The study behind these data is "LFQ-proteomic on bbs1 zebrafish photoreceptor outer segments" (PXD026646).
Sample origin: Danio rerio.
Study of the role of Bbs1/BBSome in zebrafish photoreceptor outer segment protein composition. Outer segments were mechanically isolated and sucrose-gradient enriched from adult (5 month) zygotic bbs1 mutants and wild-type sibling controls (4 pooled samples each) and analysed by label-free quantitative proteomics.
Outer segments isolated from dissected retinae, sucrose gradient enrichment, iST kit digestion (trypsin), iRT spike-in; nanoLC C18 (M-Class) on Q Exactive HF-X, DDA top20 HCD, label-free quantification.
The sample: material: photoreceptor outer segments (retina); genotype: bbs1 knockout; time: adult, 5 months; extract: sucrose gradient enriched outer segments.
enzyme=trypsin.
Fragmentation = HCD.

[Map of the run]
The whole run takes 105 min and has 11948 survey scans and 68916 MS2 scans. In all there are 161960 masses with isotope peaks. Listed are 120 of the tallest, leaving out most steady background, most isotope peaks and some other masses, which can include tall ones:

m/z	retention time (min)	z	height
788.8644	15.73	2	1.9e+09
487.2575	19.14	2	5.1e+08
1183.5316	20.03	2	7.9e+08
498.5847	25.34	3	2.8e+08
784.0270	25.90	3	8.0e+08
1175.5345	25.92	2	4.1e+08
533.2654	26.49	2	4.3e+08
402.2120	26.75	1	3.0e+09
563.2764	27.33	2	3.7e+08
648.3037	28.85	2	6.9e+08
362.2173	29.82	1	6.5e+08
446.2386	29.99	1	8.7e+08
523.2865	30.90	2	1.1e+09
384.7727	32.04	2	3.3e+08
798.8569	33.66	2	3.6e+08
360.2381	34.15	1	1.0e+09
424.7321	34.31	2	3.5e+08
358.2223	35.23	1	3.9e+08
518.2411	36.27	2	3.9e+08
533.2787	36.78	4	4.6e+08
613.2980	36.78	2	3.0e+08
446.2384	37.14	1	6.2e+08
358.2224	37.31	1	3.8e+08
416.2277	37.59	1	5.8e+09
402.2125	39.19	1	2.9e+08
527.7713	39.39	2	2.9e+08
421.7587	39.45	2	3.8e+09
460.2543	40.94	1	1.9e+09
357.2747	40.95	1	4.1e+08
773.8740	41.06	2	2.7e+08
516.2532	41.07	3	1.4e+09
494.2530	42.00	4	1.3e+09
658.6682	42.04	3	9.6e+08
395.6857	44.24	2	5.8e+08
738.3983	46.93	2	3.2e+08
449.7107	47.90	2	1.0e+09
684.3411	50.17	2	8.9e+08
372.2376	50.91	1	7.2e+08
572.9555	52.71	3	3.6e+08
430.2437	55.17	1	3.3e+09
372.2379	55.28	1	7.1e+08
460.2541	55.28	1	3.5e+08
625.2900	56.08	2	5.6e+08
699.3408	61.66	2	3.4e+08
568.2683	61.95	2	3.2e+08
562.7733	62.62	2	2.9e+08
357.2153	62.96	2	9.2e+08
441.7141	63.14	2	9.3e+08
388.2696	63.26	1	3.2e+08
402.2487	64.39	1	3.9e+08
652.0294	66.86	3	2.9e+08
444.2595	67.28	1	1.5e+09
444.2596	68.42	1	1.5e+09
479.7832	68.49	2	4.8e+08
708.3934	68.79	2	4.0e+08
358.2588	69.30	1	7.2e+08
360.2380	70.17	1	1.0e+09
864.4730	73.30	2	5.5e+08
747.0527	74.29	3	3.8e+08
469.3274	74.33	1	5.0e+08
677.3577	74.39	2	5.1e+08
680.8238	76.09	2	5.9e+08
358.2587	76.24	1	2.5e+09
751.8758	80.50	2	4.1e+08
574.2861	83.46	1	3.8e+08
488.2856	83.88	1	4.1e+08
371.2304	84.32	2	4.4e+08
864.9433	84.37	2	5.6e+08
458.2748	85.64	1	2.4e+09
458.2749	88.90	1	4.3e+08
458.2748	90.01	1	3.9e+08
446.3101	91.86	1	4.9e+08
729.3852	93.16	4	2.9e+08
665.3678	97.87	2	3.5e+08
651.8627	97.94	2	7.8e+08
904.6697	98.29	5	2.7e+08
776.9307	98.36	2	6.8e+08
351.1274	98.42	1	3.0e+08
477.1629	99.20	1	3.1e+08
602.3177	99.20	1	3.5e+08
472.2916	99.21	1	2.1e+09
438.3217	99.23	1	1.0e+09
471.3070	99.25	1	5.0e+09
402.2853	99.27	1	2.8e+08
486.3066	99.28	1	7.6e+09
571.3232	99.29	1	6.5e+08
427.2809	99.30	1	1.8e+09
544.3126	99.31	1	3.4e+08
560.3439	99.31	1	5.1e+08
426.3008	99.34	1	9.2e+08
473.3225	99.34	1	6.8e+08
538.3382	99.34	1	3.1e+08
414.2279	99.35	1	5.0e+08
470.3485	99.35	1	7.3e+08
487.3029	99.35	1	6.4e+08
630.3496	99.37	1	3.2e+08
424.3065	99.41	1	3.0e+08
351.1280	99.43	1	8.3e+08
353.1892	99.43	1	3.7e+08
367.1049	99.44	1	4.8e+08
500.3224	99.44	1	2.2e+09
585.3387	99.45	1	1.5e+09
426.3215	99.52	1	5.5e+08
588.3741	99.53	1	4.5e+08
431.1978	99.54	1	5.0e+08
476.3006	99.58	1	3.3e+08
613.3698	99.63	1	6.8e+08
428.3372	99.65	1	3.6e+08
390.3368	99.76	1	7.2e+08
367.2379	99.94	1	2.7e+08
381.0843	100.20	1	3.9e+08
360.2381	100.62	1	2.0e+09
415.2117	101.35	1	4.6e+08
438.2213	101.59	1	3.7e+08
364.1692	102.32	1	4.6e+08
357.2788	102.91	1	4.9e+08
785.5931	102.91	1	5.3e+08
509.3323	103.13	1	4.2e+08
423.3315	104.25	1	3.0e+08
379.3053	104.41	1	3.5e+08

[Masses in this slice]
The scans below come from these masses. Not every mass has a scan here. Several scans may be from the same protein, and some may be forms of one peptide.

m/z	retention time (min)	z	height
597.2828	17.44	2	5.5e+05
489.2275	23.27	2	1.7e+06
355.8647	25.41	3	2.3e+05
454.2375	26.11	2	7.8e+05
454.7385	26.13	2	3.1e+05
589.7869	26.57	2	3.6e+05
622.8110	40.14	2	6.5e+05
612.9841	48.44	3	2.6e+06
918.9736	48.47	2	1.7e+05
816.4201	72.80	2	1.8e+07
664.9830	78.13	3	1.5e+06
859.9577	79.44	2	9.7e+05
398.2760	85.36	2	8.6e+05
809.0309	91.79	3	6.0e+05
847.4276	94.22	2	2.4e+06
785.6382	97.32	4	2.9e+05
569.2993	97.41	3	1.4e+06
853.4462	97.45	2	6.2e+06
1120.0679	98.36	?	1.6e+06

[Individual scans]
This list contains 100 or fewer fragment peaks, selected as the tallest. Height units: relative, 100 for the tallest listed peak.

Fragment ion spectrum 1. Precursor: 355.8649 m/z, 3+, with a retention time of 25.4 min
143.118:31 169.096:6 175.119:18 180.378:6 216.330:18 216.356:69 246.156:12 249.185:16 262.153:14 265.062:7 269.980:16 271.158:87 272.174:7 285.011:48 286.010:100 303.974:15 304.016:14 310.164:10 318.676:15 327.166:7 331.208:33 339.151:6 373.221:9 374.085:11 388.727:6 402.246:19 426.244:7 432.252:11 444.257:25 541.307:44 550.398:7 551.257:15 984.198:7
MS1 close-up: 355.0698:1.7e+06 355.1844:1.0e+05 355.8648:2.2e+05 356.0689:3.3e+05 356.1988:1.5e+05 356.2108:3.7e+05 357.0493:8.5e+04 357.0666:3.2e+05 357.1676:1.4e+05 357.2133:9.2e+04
Best match: AVHENLAGVR
Conf.: good, 90%
Peak annotations: a2 = 143.118 | y1 = 175.119 | y3 = 331.208 | y4 = 402.246 | b5 = 551.257

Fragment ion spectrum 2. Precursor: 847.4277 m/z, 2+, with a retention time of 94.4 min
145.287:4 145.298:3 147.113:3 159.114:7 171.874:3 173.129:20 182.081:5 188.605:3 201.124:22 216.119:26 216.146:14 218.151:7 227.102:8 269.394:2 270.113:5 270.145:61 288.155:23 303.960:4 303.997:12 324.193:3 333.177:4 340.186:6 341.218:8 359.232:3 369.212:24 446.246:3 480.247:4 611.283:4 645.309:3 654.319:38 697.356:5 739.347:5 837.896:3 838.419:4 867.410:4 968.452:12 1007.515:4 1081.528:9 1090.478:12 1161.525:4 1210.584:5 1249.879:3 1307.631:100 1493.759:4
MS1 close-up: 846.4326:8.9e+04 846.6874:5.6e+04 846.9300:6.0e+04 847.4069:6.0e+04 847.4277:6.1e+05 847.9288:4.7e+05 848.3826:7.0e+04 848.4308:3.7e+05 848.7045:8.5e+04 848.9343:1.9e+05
Best match: SLSVPELTQQMFDAK
Conf.: firm, 99%
Peak annotations: y1 = 147.113 | a2 = 173.129 | b2 = 201.124 | y2 = 218.151 | internal PE = 227.102 | b3-H2O = 270.145 | b3 = 288.155 | y3 = 333.177 | internal PEL = 340.186 | b4-H2O = 369.212 | y4 = 480.247 | y5 = 611.283 | y11-H2O²⁺ = 645.309 | y11²⁺ = 654.319 | internal PELTQQ = 697.356 | y6 = 739.347 | p-H2O²⁺ = 838.419 | y7 = 867.410 | y8 = 968.452 | y9 = 1081.528 | y10 = 1210.584 | y11 = 1307.631

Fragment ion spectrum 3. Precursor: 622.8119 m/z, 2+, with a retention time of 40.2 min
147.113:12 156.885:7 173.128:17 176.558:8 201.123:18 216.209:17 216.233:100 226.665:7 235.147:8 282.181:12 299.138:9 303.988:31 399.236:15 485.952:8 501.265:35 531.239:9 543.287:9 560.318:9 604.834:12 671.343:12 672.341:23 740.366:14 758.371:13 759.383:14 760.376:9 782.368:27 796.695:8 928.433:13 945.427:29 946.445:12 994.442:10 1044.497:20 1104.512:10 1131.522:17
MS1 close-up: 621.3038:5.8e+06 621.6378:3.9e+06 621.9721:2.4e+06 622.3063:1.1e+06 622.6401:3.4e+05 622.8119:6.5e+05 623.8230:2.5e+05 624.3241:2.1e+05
Best match: ISVYYNEATGK
Conf.: firm, 99%
Peak annotations: y1 = 147.113 | a2 = 173.128 | b2 = 201.123 | b3-H2O = 282.181 | b6 = 740.366 | y7 = 782.368 | y8 = 945.427 | y9 = 1044.497 | y10 = 1131.522
Likely also present: RLESGQSIDDLM[Oxidation]PEQK/3 at m/z 621.30, with b3 = 399.236 | y4 = 501.265 | b5 = 543.287 | b6 = 671.343

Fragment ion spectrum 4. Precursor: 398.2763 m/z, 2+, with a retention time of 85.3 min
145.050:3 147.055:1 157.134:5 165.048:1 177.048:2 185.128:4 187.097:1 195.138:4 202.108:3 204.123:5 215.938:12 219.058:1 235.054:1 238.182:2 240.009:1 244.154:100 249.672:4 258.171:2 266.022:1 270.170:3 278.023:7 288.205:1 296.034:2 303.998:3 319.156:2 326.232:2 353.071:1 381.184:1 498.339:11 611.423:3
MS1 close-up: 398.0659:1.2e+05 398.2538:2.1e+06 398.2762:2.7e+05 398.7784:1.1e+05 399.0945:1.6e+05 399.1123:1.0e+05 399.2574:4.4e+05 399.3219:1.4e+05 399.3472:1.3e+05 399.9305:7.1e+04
Best match: ALLPLLR
Conf.: tentative, 40%
Other possibilities: ALLPILR (tentative, 40%)
Peak annotations (top candidate): a2 = 157.134 | b2 = 185.128 | y4²⁺ = 249.672 | y2 = 288.205 | y4 = 498.339 | y5 = 611.423

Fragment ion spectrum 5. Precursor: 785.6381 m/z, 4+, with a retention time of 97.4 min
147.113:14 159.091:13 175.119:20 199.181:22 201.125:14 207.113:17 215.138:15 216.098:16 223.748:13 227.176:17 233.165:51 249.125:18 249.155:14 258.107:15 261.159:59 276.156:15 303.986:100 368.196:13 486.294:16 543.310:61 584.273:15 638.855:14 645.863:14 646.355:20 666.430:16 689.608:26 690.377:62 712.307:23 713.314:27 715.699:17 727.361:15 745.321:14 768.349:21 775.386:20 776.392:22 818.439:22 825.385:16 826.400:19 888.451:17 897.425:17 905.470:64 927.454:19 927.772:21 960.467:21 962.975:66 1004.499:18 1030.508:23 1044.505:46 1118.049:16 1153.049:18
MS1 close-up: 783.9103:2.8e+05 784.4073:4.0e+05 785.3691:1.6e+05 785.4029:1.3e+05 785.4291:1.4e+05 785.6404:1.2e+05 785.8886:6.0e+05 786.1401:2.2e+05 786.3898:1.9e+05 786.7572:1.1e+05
Best match: IFVGGLKDDIEDEHLQDYFSQFGPIEK
Conf.: good, 90%
Peak annotations: y1 = 147.113 | internal SQ = 216.098 | a2 = 233.165 | b2 = 261.159 | y2 = 276.156 | y4 = 486.294 | y5 = 543.310 | y6 = 690.377 | y7 = 818.439 | y8-NH3 = 888.451 | y8 = 905.470 | y24³⁺ = 927.454 | y25³⁺ = 960.467 | b17²⁺ = 962.975 | b18²⁺ = 1044.505 | b19²⁺ = 1118.049 | b20-NH3²⁺ = 1153.049

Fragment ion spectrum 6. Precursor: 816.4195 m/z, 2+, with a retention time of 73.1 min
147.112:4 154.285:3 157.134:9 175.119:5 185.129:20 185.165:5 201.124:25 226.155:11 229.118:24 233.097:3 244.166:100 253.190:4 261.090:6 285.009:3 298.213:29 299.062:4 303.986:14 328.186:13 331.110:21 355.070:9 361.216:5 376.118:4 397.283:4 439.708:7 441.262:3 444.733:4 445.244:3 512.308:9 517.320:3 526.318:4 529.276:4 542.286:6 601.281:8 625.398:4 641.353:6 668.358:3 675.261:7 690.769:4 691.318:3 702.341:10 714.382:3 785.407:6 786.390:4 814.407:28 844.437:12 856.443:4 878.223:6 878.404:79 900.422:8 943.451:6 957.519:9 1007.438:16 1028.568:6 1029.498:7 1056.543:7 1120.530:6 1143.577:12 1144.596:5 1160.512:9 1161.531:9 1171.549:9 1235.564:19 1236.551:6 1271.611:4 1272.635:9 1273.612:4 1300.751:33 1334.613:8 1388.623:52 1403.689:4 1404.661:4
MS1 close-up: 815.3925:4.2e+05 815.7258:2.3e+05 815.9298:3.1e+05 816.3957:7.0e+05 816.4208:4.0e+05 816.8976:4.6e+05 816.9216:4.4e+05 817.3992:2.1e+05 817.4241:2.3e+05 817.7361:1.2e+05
Best match: AILVDLEPGTM[Oxidation]DSVR
Conf.: fair, 80%
Other possibilities: ALLVDLEPGTM[Oxidation]DSVR (speculative, 15%)
Peak annotations (top candidate): a2 = 157.134 | y1 = 175.119 | b2 = 185.129 | b3 = 298.213 | internal LVD = 328.186 | y3 = 361.216 | b4 = 397.283 | y8²⁺ = 439.708 | b5 = 512.308 | b6 = 625.398 | y8-CH4SO = 814.407 | y8 = 878.404 | y9-CH4SO = 943.451 | y9 = 1007.438 | y10 = 1120.530 | y11 = 1235.564 | b12 = 1271.611 | y12 = 1334.613
Likely also present: DIMEDAIEDKLDPK/2 at m/z 816.40, with y1 = 147.112 | b2 = 229.118 | y2 = 244.166 | b6 = 675.261 | y7 = 844.437 | y8 = 957.519 | y9 = 1028.568 | b10 = 1160.512 | y11 = 1272.635 | b12 = 1388.623

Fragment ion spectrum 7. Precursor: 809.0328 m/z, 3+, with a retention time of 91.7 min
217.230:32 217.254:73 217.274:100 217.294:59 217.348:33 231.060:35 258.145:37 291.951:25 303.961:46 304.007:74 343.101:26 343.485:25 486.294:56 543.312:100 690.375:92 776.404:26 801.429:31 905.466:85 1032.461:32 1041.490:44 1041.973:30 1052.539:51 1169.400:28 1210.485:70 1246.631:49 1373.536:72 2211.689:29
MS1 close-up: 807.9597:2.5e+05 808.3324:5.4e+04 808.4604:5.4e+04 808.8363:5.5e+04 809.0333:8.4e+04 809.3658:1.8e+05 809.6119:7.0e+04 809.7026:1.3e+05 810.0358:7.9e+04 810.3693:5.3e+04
Compared with scan 5, the neutral mass is about 714.45 Da lighter. The peaks in common include scan 5's y4, y5, y6 and y8.
Best match: DDIEDEHLQDYFSQFGPIEK
Conf.: good, 90%
Peak annotations: b2 = 231.060 | y2-H2O = 258.145 | y4 = 486.294 | y5 = 543.312 | y6 = 690.375 | y7-NH3 = 801.429 | y8 = 905.466 | y17-H2O²⁺ = 1032.461 | y17²⁺ = 1041.490 | y9 = 1052.539 | b10 = 1210.485 | b11 = 1373.536

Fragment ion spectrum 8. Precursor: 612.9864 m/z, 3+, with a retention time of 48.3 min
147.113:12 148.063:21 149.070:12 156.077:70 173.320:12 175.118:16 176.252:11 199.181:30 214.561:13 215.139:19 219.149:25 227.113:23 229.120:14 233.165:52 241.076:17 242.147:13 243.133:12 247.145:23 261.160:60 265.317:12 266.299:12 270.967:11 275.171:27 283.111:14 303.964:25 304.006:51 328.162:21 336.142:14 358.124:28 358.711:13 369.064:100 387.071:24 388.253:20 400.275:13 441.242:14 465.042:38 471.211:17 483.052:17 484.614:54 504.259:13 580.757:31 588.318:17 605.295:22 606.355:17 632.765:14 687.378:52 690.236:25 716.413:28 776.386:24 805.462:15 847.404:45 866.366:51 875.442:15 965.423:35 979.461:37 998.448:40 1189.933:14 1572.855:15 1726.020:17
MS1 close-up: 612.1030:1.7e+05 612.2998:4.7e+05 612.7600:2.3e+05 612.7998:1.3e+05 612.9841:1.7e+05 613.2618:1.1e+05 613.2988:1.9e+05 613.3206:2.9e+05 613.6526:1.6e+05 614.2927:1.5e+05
Best match: EILHLQAGQC[Carbamidomethyl]GNQIGAK
Conf.: firm, 99%
Peak annotations: y1 = 147.113 | a2 = 215.139 | b2 = 243.133 | b4²⁺ = 247.145 | y3 = 275.171 | b6-H2O²⁺ = 358.711 | y4 = 388.253 | b5 = 606.355 | y7 = 687.378 | b6-H2O = 716.413 | b7 = 805.462 | y8 = 847.404

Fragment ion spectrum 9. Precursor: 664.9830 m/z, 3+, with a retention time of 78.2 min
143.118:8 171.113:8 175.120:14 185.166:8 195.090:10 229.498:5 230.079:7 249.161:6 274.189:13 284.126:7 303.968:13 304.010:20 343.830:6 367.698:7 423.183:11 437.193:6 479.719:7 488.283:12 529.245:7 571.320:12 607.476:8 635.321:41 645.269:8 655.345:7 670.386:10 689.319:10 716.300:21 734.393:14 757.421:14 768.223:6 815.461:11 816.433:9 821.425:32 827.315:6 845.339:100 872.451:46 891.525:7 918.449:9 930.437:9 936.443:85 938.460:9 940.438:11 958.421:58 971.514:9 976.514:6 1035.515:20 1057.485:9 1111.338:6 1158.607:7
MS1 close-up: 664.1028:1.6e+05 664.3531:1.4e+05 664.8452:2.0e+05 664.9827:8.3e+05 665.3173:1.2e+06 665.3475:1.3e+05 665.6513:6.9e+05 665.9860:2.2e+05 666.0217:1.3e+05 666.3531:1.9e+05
Best match: GHYTEGAELVDSVM[Oxidation]DVVR
Conf.: firm, 99%
Peak annotations: y1 = 175.120 | b2 = 195.090 | y2 = 274.189 | y6²⁺ = 367.698 | b8²⁺ = 423.183 | b9²⁺ = 479.719 | y4 = 488.283 | b10²⁺ = 529.245 | y5-CH4SO = 571.320 | y5 = 635.321 | b6 = 645.269 | y6-CH4SO = 670.386 | b7 = 716.300 | y6 = 734.393 | y7-CH4SO = 757.421 | y7 = 821.425 | b8 = 845.339 | y8-CH4SO = 872.451 | y8-H2O = 918.449 | a9 = 930.437 | y8 = 936.443 | b9 = 958.421 | y9-CH4SO = 971.514 | y9 = 1035.515 | b10 = 1057.485

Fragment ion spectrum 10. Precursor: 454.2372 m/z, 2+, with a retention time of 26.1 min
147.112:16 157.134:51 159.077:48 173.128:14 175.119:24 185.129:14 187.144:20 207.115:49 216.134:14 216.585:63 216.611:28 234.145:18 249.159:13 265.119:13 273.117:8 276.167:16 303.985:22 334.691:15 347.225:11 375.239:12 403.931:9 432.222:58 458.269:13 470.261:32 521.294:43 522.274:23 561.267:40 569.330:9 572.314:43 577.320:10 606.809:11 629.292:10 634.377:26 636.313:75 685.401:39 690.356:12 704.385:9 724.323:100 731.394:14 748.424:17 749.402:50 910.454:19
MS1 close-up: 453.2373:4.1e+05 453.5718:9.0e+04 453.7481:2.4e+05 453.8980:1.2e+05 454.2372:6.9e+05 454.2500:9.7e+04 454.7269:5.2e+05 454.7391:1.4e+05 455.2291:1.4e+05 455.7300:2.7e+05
Best match: SALNM[Oxidation]VTR
Conf.: firm, 99%
Peak annotations: b2 = 159.077 | y1 = 175.119 | y2 = 276.167 | y3 = 375.239 | y4 = 522.274 | y5-CH4SO = 572.314 | y5 = 636.313 | y6-CH4SO = 685.401 | y6-H2O = 731.394 | y6 = 749.402

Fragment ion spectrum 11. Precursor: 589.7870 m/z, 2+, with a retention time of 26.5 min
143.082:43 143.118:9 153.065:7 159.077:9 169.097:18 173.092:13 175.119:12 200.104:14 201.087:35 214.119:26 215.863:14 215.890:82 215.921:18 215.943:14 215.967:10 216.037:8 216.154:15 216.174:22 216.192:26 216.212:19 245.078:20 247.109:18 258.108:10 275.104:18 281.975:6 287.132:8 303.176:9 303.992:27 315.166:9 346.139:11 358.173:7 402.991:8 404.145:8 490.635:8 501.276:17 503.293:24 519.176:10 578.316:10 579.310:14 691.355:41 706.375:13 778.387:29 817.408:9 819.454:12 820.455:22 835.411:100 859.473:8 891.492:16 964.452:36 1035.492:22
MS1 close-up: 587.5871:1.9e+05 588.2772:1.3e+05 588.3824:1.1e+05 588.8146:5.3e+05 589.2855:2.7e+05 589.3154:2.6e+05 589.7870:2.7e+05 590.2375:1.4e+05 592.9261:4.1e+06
Best match: AAAEGSGMSIQR as its M+1 isotope
Conf.: firm, 99%
Peak annotations: b2 = 143.082 | y1 = 175.119 | b3 = 214.119 | internal AEG = 258.108 | y2 = 303.176 | y4 = 503.293 | y6 = 691.355 | y7 = 778.387 | y8 = 835.411 | y9 = 964.452 | y10 = 1035.492

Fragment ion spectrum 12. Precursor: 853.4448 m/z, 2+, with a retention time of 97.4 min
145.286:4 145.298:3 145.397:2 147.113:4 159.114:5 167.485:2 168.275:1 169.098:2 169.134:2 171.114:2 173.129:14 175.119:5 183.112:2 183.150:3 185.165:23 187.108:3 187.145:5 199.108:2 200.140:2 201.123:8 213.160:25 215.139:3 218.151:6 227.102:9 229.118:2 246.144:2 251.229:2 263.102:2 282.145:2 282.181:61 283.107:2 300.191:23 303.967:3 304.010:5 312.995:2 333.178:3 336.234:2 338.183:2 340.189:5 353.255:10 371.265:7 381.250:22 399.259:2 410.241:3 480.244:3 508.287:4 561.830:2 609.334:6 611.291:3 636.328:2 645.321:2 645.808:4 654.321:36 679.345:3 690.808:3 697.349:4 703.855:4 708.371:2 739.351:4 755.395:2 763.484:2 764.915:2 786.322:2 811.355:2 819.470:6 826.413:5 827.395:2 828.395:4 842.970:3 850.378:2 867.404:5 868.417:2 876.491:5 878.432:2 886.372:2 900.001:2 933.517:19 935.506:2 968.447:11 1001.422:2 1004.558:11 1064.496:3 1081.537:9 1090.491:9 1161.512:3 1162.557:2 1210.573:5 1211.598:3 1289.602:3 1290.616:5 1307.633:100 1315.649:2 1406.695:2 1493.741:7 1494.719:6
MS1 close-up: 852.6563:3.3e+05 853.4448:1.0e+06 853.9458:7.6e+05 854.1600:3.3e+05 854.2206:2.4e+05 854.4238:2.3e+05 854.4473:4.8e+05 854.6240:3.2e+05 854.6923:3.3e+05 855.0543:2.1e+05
Best match: VLSVPELTQQMFDAK
Conf.: firm, 99%
Peak annotations: y1 = 147.113 | internal SV-CO = 159.114 | internal SV-H2O = 169.098 | a2 = 185.165 | internal SV = 187.108 | internal LT-CO = 187.145 | internal PE-CO = 199.108 | y2-H2O = 200.140 | y2-NH3 = 201.123 | b2 = 213.160 | internal LT = 215.139 | y2 = 218.151 | internal PE = 227.102 | internal FD = 263.102 | b3-H2O = 282.181 | b3 = 300.191 | y3 = 333.178 | internal PEL = 340.189 | a4 = 371.265 | b4-H2O = 381.250 | b4 = 399.259 | y4 = 480.244 | y5 = 611.291 | y11-H2O²⁺ = 645.321 | y11-NH3²⁺ = 645.808 | y11²⁺ = 654.321 | internal PELTQQ = 697.349 | y12²⁺ = 703.855 | y6 = 739.351 | y7-NH3 = 850.378 | y7 = 867.404 | y8 = 968.447 | y9-NH3 = 1064.496 | y9 = 1081.537 | y10 = 1210.573 | y11-H2O = 1289.602 | y11-NH3 = 1290.616 | y11 = 1307.633 | y12 = 1406.695 | y13 = 1493.741

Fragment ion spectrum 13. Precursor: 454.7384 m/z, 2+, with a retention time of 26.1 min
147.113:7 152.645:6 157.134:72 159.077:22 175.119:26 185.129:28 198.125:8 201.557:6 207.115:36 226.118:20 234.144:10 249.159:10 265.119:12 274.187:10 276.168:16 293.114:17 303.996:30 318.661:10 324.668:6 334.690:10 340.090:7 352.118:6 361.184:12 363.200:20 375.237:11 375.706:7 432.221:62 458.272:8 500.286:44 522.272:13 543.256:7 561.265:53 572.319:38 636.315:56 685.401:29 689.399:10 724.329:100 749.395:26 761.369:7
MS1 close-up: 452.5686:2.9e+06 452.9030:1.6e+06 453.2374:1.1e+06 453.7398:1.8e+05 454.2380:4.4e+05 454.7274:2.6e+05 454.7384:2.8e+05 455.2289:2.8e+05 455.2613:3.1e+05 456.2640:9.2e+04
Best match: SALNM[Oxidation]VTR as its M+1 isotope
Conf.: firm, 99%
Peak annotations: b2 = 159.077 | y1 = 175.119 | y2 = 276.168 | y5²⁺ = 318.661 | y3 = 375.237 | y4-CH4SO = 458.272 | y4 = 522.272 | y5-CH4SO = 572.319 | y5 = 636.315 | y6-CH4SO = 685.401 | y6 = 749.395

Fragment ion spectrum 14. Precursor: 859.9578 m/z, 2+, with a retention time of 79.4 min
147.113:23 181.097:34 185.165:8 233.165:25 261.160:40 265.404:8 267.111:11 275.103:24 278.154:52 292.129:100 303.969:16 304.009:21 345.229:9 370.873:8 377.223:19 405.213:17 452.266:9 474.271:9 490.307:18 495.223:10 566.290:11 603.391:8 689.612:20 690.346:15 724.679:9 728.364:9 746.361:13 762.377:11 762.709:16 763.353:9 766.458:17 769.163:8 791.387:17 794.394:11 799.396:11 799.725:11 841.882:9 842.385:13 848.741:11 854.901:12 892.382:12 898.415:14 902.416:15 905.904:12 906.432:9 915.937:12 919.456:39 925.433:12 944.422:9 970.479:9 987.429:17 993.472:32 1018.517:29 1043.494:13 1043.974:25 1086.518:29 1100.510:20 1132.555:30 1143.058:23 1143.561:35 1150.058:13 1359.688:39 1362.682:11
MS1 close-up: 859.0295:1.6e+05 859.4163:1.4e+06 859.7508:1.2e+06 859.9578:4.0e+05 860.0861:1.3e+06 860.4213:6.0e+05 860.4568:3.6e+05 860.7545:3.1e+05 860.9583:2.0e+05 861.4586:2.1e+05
Best match: LFVGGLNVQTTDEGLR
Conf.: firm, 99%
Peak annotations: a2 = 233.165 | b2 = 261.160 | y3 = 345.229 | b5 = 474.271 | y6 = 690.346 | y7 = 791.387 | y15-H2O²⁺ = 794.394 | y8-NH3 = 902.416 | y8 = 919.456 | y9 = 1018.517 | y10 = 1132.555 | y13 = 1359.688

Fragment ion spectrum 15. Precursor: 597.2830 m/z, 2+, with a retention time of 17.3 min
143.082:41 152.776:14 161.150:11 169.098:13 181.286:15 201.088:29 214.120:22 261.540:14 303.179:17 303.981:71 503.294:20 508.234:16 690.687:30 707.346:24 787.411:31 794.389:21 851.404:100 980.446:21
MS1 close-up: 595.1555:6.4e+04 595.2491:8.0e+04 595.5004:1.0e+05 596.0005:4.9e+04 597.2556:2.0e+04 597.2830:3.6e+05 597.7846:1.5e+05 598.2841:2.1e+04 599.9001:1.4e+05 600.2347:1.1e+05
Best match: AAAEGSGM[Oxidation]SIQR
Conf.: firm, 99%
Peak annotations: b2 = 143.082 | internal AE = 201.088 | b3 = 214.120 | y2 = 303.179 | y4 = 503.294 | y6 = 707.346 | y8-CH4SO = 787.411 | y7 = 794.389 | y8 = 851.404 | y9 = 980.446

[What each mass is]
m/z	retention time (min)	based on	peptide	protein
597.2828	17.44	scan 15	AAAEGSGM[Oxidation]SIQR	Uncharacterized protein LOC550490 (Q568E7)
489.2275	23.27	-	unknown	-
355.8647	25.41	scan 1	AVHENLAGVR	kifc3
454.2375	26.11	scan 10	SALNM[Oxidation]VTR	Uncharacterized protein LOC550490 (Q568E7)
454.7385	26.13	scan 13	SALNM[Oxidation]VTR as its M+1 isotope	Uncharacterized protein LOC550490 (Q568E7)
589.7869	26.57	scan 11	AAAEGSGMSIQR as its M+1 isotope	Uncharacterized protein LOC550490 (Q568E7)
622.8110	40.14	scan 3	ISVYYNEATGK	a variant or close relative of tubb4b
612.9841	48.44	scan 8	EILHLQAGQC[Carbamidomethyl]GNQIGAK	a variant or close relative of tubb4b
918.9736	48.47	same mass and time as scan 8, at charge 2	EILHLQAGQC[Carbamidomethyl]GNQIGAK	a variant or close relative of tubb4b
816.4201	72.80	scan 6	AILVDLEPGTM[Oxidation]DSVR (I or L uncertain)	a variant or close relative of tubb4b
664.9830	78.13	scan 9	GHYTEGAELVDSVM[Oxidation]DVVR	a variant or close relative of tubb4b
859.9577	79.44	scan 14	LFVGGLNVQTTDEGLR	hnrnpa0l
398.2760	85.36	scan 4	ALLPLLR (only a guess)	Uncharacterized protein LOC550490 (Q568E7), if the peptide is right
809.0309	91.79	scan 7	DDIEDEHLQDYFSQFGPIEK	hnrnpa0l
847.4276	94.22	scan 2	SLSVPELTQQMFDAK	a variant or close relative of tubb4b
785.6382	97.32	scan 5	IFVGGLKDDIEDEHLQDYFSQFGPIEK	hnrnpa0l
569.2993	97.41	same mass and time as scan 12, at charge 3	VLSVPELTQQMFDAK	a variant or close relative of tubb4b
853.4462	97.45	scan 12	VLSVPELTQQMFDAK	a variant or close relative of tubb4b
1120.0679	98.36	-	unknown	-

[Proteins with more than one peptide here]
- Scans 2, 3, 6, 8, 9 and 12: 6 peptides of Tubulin beta chain (tubb4b, Q6P5M9) or of its close relatives.
- Scans 5, 7 and 14: 3 peptides of Heterogeneous nuclear ribonucleoprotein A0,-like (hnrnpa0l, Q7ZU48). These scans cover residues 8-23 and 99-125 of its 302 residues.
- Scans 10, 11, 13 and 15: 2 peptides of Uncharacterized protein LOC550490 (zgc:86794, Q568E7). These scans cover residues 138-149 and 182-189 of its 255 residues. Scan 4 may belong here too.